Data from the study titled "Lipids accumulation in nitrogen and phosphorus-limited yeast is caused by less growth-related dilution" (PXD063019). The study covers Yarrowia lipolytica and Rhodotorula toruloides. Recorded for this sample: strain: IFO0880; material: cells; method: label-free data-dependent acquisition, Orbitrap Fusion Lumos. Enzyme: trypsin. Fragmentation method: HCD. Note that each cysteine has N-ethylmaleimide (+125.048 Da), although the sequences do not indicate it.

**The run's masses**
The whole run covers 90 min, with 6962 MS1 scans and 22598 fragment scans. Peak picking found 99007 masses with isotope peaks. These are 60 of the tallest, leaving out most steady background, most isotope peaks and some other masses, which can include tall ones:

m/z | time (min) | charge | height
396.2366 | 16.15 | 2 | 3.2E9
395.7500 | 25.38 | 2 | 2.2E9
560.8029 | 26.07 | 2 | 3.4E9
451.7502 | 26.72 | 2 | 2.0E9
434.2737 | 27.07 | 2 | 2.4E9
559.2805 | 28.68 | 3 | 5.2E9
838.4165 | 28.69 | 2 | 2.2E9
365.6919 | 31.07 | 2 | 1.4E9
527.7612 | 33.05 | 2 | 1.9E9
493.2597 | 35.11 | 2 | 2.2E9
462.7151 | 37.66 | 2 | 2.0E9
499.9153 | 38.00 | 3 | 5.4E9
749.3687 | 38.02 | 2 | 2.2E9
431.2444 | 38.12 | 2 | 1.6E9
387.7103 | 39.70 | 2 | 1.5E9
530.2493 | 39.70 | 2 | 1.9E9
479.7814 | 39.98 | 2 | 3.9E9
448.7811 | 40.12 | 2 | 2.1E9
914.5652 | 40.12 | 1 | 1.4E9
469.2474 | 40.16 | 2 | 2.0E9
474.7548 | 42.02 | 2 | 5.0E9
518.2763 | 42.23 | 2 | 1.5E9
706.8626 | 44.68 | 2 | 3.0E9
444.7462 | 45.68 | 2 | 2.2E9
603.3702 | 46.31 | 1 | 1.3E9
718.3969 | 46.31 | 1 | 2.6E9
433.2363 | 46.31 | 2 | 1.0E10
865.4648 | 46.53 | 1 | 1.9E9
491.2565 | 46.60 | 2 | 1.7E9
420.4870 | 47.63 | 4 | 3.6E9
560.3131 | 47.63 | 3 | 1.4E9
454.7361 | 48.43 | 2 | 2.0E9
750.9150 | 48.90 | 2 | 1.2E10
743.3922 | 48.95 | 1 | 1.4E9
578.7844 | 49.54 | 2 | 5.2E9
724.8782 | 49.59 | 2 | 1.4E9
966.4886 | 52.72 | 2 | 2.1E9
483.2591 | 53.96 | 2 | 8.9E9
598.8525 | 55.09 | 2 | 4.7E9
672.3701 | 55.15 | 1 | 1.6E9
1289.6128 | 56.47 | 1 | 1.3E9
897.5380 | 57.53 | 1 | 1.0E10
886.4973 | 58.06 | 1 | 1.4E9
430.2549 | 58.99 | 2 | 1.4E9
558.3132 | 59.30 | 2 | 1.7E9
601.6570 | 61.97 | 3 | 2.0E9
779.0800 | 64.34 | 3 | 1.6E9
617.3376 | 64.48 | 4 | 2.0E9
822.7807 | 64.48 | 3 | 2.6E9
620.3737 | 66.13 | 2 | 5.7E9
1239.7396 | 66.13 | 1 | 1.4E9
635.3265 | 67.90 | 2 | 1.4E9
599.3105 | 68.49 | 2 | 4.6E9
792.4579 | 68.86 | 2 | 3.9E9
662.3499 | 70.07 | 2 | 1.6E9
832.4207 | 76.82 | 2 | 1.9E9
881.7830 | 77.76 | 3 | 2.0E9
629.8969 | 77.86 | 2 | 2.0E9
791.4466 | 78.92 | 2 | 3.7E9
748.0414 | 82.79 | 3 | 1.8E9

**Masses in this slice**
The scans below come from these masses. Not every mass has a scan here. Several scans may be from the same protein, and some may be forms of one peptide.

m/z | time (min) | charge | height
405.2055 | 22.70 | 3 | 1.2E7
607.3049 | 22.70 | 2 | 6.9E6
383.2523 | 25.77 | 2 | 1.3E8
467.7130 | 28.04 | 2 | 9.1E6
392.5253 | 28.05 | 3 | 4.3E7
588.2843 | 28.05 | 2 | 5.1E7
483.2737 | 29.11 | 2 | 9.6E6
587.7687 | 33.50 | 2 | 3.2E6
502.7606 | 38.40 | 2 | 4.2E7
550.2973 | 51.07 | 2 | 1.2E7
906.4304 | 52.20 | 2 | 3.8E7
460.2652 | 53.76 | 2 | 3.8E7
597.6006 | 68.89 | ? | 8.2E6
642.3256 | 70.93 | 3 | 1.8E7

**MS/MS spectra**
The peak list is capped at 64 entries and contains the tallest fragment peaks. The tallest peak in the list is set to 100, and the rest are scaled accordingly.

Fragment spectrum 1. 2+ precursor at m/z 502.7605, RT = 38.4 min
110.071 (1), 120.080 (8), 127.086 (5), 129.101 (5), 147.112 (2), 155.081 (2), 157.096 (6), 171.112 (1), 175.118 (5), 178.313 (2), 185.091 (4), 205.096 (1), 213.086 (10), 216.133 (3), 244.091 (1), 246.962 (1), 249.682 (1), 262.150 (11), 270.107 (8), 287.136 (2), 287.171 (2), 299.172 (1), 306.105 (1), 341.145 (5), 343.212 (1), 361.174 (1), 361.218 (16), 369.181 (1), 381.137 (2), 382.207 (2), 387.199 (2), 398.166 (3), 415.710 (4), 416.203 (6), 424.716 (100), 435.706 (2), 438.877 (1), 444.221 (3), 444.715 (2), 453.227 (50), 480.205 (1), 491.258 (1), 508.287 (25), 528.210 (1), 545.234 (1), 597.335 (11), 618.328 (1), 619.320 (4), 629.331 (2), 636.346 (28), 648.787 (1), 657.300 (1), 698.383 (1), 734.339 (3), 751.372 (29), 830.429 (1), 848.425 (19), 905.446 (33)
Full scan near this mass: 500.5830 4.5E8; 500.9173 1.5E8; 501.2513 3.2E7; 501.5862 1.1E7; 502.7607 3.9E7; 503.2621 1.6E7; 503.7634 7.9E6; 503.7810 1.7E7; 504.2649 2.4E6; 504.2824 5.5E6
Likeliest peptide: VGPDQFVSR
Conf.: confident
Runners-up: none found
Source protein: BY PROTMAP: gi|342321297|gb|EGU13231.1| putative Transporter [Rhodotorula glutinis ATCC 204091] (FGENESH: predicted gene_9.355, A0A0K3CJN8)
Assigned peaks:
mz,ion
175.118,y1
262.150,y2
361.218,y3
508.287,y4
636.346,y5
751.372,y6
848.425,y7
424.716,y7++
905.446,y8
453.227,y8++
157.096,b2
343.212,y3-H2O
491.258,y4-NH3
618.328,y5-H2O
619.320,y5-NH3
734.339,y6-NH3
415.710,y7-H2O++
416.203,y7-NH3++
444.221,y8-H2O++
444.715,y8-NH3++
480.205,b5-NH3
129.101,a2
127.086,internal GP-CO
155.081,internal GP
185.091,internal PD-CO
213.086,internal PD
244.091,internal DQ
270.107,internal GPD
341.145,internal PDQ
398.166,internal GPDQ
120.080,imm(F)

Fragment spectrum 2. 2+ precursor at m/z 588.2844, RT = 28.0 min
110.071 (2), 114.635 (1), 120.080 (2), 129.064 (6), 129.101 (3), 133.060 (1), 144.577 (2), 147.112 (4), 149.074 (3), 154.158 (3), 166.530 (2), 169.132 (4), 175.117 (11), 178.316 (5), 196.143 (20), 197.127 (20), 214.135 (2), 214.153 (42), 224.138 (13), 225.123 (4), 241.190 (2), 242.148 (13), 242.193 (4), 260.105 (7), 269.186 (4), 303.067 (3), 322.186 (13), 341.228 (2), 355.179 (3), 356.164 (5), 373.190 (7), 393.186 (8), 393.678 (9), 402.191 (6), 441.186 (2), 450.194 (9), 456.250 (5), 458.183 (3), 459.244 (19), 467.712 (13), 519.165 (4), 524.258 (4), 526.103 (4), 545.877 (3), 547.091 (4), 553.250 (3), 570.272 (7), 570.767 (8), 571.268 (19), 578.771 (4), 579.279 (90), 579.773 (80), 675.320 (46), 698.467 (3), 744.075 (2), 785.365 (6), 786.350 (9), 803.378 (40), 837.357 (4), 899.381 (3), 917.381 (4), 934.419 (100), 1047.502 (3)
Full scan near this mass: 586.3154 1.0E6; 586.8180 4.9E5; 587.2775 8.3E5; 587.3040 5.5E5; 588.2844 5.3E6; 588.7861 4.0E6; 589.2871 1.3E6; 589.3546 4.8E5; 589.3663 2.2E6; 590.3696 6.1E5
Likeliest peptide: QIMQSEHFR
Conf.: confident
Runners-up: none found
Source protein: Ubiquilin (AAT19DRAFT_15914, A0A2T0A562)
Assigned peaks:
mz,ion
175.117,y1
322.186,y2
459.244,y3
675.320,y5
803.378,y6
402.191,y6++
934.419,y7
467.712,y7++
1047.502,y8
524.258,y8++
242.148,b2
373.190,b3
785.365,y6-H2O
786.350,y6-NH3
393.186,y6-H2O++
393.678,y6-NH3++
224.138,b2-H2O
225.123,b2-NH3
355.179,b3-H2O
356.164,b3-NH3
570.272,b5-H2O
837.357,b7-NH3
214.153,a2
579.279,precursor-H2O++
579.773,precursor-NH3++
260.105,internal MQ
110.071,imm(H)
120.080,imm(F)

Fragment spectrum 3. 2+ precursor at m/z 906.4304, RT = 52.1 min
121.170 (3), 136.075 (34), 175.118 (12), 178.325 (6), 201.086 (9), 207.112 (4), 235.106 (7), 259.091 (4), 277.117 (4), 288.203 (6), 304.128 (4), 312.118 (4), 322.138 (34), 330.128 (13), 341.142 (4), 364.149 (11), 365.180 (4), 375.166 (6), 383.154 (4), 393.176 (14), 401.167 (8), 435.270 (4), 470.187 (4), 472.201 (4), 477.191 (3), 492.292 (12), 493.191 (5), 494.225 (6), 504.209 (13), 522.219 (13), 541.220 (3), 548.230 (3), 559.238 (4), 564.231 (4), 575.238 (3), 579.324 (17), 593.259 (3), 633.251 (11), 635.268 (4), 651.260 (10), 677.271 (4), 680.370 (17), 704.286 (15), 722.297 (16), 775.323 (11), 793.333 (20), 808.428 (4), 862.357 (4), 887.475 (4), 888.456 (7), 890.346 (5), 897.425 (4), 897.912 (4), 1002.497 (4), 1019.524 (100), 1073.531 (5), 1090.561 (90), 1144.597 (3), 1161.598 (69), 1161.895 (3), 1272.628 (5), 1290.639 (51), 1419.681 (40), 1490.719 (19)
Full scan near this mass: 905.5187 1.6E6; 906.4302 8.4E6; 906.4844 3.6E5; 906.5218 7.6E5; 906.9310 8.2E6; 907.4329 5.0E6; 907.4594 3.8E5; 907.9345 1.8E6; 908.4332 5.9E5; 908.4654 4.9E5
Likeliest peptide: SAYAEEAANPQTSGFLR
Conf.: confident
Runners-up: none found
Source protein: THO complex subunit 2 (FGENESH: predicted gene_6.356, A0A0K3CF41)
Assigned peaks:
mz,ion
175.118,y1
288.203,y2
435.270,y3
492.292,y4
579.324,y5
680.370,y6
808.428,y7
1019.524,y9
1090.561,y10
1161.598,y11
1290.639,y12
1419.681,y13
1490.719,y14
322.138,b3
393.176,b4
522.219,b5
651.260,b6
722.297,b7
793.333,b8
887.475,y8-H2O
888.456,y8-NH3
1002.497,y9-NH3
1073.531,y10-NH3
1272.628,y12-H2O
304.128,b3-H2O
375.166,b4-H2O
504.209,b5-H2O
633.251,b6-H2O
704.286,b7-H2O
775.323,b8-H2O
890.346,b9-NH3
365.180,a4
494.225,a5
897.425,precursor-H2O++
897.912,precursor-NH3++
201.086,internal AE
207.112,internal AY-CO
235.106,internal AY
259.091,internal EE
312.118,internal AEE-H2O
330.128,internal AEE
364.149,internal YAE
401.167,internal AEEA
493.191,internal YAEE
136.075,imm(Y)

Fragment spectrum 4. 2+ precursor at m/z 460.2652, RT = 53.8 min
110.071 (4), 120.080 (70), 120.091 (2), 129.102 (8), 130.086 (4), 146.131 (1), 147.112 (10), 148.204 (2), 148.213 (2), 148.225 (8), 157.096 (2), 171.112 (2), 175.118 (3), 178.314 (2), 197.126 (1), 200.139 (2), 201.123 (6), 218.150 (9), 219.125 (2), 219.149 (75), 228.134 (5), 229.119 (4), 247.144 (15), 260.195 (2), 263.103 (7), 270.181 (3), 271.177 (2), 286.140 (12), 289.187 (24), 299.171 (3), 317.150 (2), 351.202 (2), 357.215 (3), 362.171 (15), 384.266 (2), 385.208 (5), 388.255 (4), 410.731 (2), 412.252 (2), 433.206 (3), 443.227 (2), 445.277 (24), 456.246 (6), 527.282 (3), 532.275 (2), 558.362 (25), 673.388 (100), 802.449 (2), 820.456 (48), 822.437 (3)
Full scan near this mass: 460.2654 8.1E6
Likeliest peptide: VFDLGVAAK
Conf.: confident
Runners-up: none found
Source protein: BY PROTMAP: gi|647395945|emb|CDR37871.1| RHTO0S03e00496g1_1 [Rhodosporidium toruloides] (FGENESH: predicted gene_8.51, A0A0K3CIN2)
Assigned peaks:
mz,ion
147.112,y1
218.150,y2
289.187,y3
388.255,y4
445.277,y5
558.362,y6
673.388,y7
820.456,y8
410.731,y8++
247.144,b2
362.171,b3
532.275,b5
129.102,y1-H2O
130.086,y1-NH3
200.139,y2-H2O
201.123,y2-NH3
271.177,y3-H2O
802.449,y8-H2O
219.149,a2
157.096,internal GV
171.112,internal LG
228.134,internal GVA
229.119,internal DL
263.103,internal FD
270.181,internal LGV
286.140,internal DLG
299.171,internal GVAA
385.208,internal DLGV
433.206,internal FDLG
120.080,imm(F)

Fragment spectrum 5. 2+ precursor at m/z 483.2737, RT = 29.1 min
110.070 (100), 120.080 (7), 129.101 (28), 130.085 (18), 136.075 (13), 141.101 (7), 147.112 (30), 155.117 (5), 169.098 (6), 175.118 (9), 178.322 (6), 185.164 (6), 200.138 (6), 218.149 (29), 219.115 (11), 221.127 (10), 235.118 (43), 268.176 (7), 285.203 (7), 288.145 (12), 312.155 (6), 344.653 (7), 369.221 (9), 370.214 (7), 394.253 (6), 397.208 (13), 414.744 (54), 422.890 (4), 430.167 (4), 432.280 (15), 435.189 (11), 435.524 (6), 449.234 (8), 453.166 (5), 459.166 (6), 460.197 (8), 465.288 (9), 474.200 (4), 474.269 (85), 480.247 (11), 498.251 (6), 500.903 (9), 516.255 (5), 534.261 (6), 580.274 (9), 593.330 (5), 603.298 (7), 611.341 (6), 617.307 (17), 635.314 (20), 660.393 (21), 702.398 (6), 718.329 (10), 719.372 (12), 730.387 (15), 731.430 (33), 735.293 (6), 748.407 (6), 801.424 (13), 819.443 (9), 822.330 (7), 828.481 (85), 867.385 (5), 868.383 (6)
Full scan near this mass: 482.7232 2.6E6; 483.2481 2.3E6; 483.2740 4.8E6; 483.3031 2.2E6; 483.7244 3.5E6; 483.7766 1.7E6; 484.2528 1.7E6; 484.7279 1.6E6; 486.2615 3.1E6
Likeliest peptide: HPALDTIAK
Conf.: confident
Runners-up: none found
Source protein: (2E,6E)-farnesyl diphosphate synthase (FGENESH: predicted gene_1.470, A0A0K3C4P3)
Assigned peaks:
mz,ion
147.112,y1
218.149,y2
432.280,y4
660.393,y6
731.430,y7
828.481,y8
414.744,y8++
235.118,b2
534.261,b5
635.314,b6
748.407,b7
819.443,b8
129.101,y1-H2O
130.085,y1-NH3
200.138,y2-H2O
288.145,b3-H2O
516.255,b5-H2O
617.307,b6-H2O
730.387,b7-H2O
801.424,b8-H2O
474.269,precursor-H2O++
141.101,internal PA-CO
169.098,internal PA
397.208,internal PALD
611.341,internal PALDTI
110.070,imm(H)

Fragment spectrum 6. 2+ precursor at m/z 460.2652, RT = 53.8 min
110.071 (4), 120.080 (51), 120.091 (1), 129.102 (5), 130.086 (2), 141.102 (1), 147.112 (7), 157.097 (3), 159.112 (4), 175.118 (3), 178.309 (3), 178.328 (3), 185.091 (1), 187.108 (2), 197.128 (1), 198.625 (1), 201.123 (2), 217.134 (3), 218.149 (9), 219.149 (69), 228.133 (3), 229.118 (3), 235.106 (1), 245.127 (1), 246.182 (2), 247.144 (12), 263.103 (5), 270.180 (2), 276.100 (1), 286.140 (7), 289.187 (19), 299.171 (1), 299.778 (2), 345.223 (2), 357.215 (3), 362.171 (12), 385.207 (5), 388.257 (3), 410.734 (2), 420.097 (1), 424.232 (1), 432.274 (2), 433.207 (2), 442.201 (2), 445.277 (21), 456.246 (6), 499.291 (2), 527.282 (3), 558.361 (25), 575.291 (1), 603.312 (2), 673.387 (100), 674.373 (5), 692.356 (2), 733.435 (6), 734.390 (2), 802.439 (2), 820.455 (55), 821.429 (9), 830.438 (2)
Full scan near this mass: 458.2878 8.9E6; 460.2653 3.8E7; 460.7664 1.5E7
Same precursor as scan 4 and at about the same time. The peaks in common include scan 4's y2, y3, y4, y5, y6, y7, y8 and y8++.
Likeliest peptide: VFDLGVAAK
Conf.: confident
Runners-up: none found
Source protein: BY PROTMAP: gi|647395945|emb|CDR37871.1| RHTO0S03e00496g1_1 [Rhodosporidium toruloides] (FGENESH: predicted gene_8.51, A0A0K3CIN2)
Assigned peaks:
mz,ion
147.112,y1
218.149,y2
289.187,y3
388.257,y4
445.277,y5
558.361,y6
673.387,y7
820.455,y8
410.734,y8++
247.144,b2
362.171,b3
129.102,y1-H2O
130.086,y1-NH3
201.123,y2-NH3
802.439,y8-H2O
219.149,a2
157.097,internal GV
228.133,internal GVA
229.118,internal DL
235.106,internal FD-CO
263.103,internal FD
270.180,internal LGV
286.140,internal DLG
299.171,internal GVAA
385.207,internal DLGV
433.207,internal FDLG
120.080,imm(F)

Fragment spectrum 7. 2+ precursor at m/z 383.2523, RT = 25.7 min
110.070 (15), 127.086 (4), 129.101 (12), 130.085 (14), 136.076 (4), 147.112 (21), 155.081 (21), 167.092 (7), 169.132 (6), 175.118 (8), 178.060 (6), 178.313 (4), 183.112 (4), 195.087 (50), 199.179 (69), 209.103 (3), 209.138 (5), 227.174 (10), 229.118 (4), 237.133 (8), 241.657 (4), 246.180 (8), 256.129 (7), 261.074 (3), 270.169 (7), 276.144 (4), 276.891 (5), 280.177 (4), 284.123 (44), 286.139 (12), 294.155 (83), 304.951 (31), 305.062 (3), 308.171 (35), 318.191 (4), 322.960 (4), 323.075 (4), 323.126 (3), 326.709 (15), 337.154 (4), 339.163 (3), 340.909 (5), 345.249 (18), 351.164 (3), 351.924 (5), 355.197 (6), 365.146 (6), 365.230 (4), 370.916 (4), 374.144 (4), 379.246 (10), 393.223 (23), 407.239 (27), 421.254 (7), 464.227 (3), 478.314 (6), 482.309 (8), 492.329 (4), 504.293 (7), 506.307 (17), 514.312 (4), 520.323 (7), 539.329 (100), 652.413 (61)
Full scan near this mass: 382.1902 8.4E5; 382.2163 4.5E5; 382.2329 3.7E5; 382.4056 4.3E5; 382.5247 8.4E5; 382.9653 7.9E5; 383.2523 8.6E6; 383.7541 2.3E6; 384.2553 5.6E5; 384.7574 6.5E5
Likeliest peptide: LLGHVVK
Conf.: confident
Runners-up: none found
Source protein: BY PROTMAP: gi|647395945|emb|CDR37871.1| RHTO0S03e00496g1_1 [Rhodosporidium toruloides] (FGENESH: predicted gene_8.51, A0A0K3CIN2)
Assigned peaks:
mz,ion
147.112,y1
246.180,y2
345.249,y3
482.309,y4
241.657,y4++
539.329,y5
270.169,y5++
652.413,y6
326.709,y6++
227.174,b2
421.254,b4
520.323,b5
129.101,y1-H2O
130.085,y1-NH3
199.179,a2
492.329,a5
167.092,internal GH-CO
195.087,internal GH
209.138,internal HV-CO
237.133,internal HV
294.155,internal GHV
308.171,internal LGH
393.223,internal GHVV
407.239,internal LGHV
110.070,imm(H)

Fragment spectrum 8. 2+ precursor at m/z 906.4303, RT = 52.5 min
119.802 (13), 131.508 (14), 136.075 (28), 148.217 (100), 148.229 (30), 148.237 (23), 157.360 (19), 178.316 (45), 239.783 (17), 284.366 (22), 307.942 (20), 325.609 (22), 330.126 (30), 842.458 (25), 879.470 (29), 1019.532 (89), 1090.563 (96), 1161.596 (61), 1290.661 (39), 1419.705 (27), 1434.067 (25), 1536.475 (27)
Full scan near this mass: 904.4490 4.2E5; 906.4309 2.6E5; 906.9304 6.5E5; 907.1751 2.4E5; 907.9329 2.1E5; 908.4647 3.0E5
Same precursor as scan 3 and at about the same time. Recurring here: that scan's y9, y10, y11, y12 and y13.
Likeliest peptide: SAYAEEAANPQTSGFLR
Conf.: fairly confident
Runners-up: none found
Source protein: THO complex subunit 2 (FGENESH: predicted gene_6.356, A0A0K3CF41)
Assigned peaks:
mz,ion
1019.532,y9
1090.563,y10
1161.596,y11
1290.661,y12
1419.705,y13
136.075,imm(Y)

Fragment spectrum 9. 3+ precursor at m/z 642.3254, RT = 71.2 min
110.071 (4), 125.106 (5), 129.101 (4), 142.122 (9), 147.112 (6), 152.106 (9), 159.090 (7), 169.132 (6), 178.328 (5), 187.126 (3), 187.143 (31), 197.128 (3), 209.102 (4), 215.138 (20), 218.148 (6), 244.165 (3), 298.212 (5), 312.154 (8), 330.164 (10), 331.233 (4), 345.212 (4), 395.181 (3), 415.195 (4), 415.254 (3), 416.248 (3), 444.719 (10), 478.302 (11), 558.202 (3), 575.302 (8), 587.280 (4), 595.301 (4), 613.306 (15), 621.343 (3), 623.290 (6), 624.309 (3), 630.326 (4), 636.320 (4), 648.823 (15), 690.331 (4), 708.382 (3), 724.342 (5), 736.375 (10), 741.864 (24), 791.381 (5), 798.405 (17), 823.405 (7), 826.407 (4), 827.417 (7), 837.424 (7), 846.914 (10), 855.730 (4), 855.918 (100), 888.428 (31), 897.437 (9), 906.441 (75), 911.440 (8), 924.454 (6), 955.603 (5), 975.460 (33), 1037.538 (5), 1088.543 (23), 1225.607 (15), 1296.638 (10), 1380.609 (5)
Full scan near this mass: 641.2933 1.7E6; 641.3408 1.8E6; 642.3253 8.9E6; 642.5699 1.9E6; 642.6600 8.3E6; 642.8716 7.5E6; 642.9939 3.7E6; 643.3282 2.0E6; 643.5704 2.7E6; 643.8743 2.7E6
Likeliest peptide: LTDLWAHLSPTDEDLAK
Conf.: confident
Runners-up: none found
Source protein: THO complex subunit 2 (FGENESH: predicted gene_6.356, A0A0K3CF41)
Assigned peaks:
mz,ion
147.112,y1
218.148,y2
331.233,y3
575.302,y5
690.331,y6
791.381,y7
888.428,y8
444.719,y8++
975.460,y9
1088.543,y10
1225.607,y11
613.306,y11++
1296.638,y12
648.823,y12++
741.864,y13++
798.405,y14++
855.918,y15++
906.441,y16++
215.138,b2
330.164,b3
837.424,b7
1037.538,b9
129.101,y1-H2O
846.914,y15-H2O++
897.437,y16-H2O++
197.128,b2-H2O
312.154,b3-H2O
187.143,a2
636.320,precursor-H2O+++
209.102,internal AH
395.181,internal WAH
415.195,internal DLW
558.202,internal PTDED
110.071,imm(H)
159.090,imm(W)

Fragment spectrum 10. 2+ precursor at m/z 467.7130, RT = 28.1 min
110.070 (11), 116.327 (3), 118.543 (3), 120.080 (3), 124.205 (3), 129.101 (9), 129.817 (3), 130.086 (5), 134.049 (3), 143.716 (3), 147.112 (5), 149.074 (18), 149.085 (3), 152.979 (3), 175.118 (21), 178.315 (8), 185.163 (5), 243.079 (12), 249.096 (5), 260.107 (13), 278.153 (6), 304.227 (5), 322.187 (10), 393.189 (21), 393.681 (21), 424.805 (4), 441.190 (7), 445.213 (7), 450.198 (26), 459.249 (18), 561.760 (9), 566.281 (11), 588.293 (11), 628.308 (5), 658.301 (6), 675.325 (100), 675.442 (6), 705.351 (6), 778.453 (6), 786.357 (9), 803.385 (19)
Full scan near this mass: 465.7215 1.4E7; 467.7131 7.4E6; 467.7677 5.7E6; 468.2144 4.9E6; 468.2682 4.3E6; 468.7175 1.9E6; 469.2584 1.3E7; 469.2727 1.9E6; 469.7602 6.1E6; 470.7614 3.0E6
Relative to scan 2, this peptide measures about 241.14 Da lighter. The two peak together, so the shorter may have broken off the longer in the ion source. The peaks in common include that scan's y1, y2, y3, y5 and y6.
Likeliest peptide: MQSEHFR
Conf.: confident
Runners-up: none found
Source protein: Ubiquilin (AAT19DRAFT_15914, A0A2T0A562)
Assigned peaks:
mz,ion
175.118,y1
322.187,y2
459.249,y3
588.293,y4
675.325,y5
803.385,y6
260.107,b2
658.301,y5-NH3
786.357,y6-NH3
393.189,y6-H2O++
393.681,y6-NH3++
243.079,b2-NH3
110.070,imm(H)
120.080,imm(F)

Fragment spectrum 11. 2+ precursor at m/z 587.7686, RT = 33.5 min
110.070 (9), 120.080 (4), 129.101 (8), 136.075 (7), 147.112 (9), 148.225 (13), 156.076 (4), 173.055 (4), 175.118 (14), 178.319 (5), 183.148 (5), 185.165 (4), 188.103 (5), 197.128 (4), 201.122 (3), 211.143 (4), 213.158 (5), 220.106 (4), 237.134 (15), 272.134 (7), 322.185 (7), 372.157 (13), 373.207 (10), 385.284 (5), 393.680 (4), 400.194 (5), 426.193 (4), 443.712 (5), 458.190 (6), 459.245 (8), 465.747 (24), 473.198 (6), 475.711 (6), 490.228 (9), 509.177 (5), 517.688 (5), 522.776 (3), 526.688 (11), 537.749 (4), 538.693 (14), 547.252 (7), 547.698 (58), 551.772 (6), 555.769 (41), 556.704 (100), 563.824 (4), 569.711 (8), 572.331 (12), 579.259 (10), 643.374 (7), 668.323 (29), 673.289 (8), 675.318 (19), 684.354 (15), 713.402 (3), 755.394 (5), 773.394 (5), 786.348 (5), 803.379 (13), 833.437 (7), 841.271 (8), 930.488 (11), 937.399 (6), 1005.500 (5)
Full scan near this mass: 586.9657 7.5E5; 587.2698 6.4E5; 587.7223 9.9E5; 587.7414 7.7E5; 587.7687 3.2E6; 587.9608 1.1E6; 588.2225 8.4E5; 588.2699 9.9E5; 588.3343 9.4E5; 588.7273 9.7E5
Relative to scan 2, this peptide measures about 1.03 Da lighter. The peaks in common include that scan's y1, y2, y3, y5 and y6. Moved by the same mass: that scan's b3 to 372.157.
Likeliest peptide: [-17.0265]-QIM[+15.9949]QSEHFR
Conf.: confident
Runners-up: none found
Source protein: Ubiquilin (AAT19DRAFT_15914, A0A2T0A562)
Assigned peaks:
mz,ion
175.118,y1
322.185,y2
459.245,y3
675.318,y5
803.379,y6
475.711,y7++
372.157,b3
786.348,y6-NH3
393.680,y6-NH3++
443.712,y7-CH4SO++
197.128,a2
555.769,precursor-CH4SO++
579.259,precursor-NH3++
110.070,imm(H)
120.080,imm(F)

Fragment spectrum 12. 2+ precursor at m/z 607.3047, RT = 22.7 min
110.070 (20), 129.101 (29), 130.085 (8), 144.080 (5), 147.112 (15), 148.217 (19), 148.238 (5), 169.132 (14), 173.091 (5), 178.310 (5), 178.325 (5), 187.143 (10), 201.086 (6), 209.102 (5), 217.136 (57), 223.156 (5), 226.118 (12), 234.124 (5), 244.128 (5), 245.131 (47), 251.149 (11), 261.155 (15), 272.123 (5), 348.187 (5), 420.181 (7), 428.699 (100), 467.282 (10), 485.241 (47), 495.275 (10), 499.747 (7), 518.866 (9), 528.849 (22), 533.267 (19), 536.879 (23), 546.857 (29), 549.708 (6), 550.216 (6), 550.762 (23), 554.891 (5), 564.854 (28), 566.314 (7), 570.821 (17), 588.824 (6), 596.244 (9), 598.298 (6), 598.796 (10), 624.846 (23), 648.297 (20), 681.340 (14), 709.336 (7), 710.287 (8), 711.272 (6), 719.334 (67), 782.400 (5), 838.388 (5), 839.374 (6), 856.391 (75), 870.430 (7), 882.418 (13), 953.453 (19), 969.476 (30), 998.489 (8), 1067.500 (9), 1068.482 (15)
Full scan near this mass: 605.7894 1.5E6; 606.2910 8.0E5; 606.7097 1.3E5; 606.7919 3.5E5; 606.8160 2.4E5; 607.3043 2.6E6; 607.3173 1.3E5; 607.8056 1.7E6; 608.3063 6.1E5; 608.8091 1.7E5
Likeliest peptide: IMIHADSNANK
Conf.: confident
Runners-up: none found
Source protein: BY PROTMAP: gi|647395945|emb|CDR37871.1| RHTO0S03e00496g1_1 [Rhodosporidium toruloides] (FGENESH: predicted gene_8.51, A0A0K3CIN2)
Assigned peaks:
mz,ion
147.112,y1
261.155,y2
533.267,y5
648.297,y6
719.334,y7
856.391,y8
428.699,y8++
969.476,y9
485.241,y9++
550.762,y10++
245.131,b2
495.275,b4
566.314,b5
681.340,b6
882.418,b8
953.453,b9
1067.500,b10
129.101,y1-H2O
130.085,y1-NH3
244.128,y2-NH3
838.388,y8-H2O
839.374,y8-NH3
420.181,y8-NH3++
217.136,a2
467.282,a4
598.298,precursor-H2O++
598.796,precursor-NH3++
209.102,internal HA
223.156,internal IH-CO
251.149,internal IH
110.070,imm(H)

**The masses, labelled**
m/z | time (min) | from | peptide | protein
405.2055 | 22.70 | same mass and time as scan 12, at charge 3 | IMIHADSNANK | BY PROTMAP: gi|647395945|emb|CDR37871.1| RHTO0S03e00496g1_1 [Rhodosporidium toruloides] (A0A0K3CIN2)
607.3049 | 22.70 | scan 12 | IMIHADSNANK | BY PROTMAP: gi|647395945|emb|CDR37871.1| RHTO0S03e00496g1_1 [Rhodosporidium toruloides] (A0A0K3CIN2)
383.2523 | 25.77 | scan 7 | LLGHVVK | BY PROTMAP: gi|647395945|emb|CDR37871.1| RHTO0S03e00496g1_1 [Rhodosporidium toruloides] (A0A0K3CIN2)
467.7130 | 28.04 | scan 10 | MQSEHFR | Ubiquilin (A0A2T0A562)
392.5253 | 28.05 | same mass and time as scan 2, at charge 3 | QIMQSEHFR | Ubiquilin (A0A2T0A562)
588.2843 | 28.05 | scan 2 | QIMQSEHFR | Ubiquilin (A0A2T0A562)
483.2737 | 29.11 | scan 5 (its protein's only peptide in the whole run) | HPALDTIAK | (2E,6E)-farnesyl diphosphate synthase (A0A0K3C4P3) (rests on one peptide)
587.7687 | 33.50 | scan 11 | [-17.0265]-QIM[+15.9949]QSEHFR | Ubiquilin (A0A2T0A562)
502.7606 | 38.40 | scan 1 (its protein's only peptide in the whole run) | VGPDQFVSR | BY PROTMAP: gi|342321297|gb|EGU13231.1| putative Transporter [Rhodotorula glutinis ATCC 204091] (A0A0K3CJN8) (rests on one peptide)
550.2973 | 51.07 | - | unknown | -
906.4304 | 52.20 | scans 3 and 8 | SAYAEEAANPQTSGFLR | THO complex subunit 2 (A0A0K3CF41)
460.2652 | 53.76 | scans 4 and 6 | VFDLGVAAK | BY PROTMAP: gi|647395945|emb|CDR37871.1| RHTO0S03e00496g1_1 [Rhodosporidium toruloides] (A0A0K3CIN2)
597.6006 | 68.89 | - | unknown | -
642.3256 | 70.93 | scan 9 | LTDLWAHLSPTDEDLAK | THO complex subunit 2 (A0A0K3CF41)

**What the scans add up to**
- Scans 2, 10 and 11: 2 peptides of Ubiquilin (AAT19DRAFT_15914, A0A2T0A562). These scans cover residues 225-233 of its 406 residues.
- Scans 3, 8 and 9: 2 peptides of THO complex subunit 2 (FGENESH: predicted gene_6.356, A0A0K3CF41). These scans cover residues 403-419 and 1316-1332 of its 1998 residues.
- Scans 4, 6, 7 and 12: 3 peptides of BY PROTMAP: gi|647395945|emb|CDR37871.1| RHTO0S03e00496g1_1 [Rhodosporidium toruloides] (FGENESH: predicted gene_8.51, A0A0K3CIN2). These scans cover residues 285-291, 377-385 and 573-583 of its 681 residues.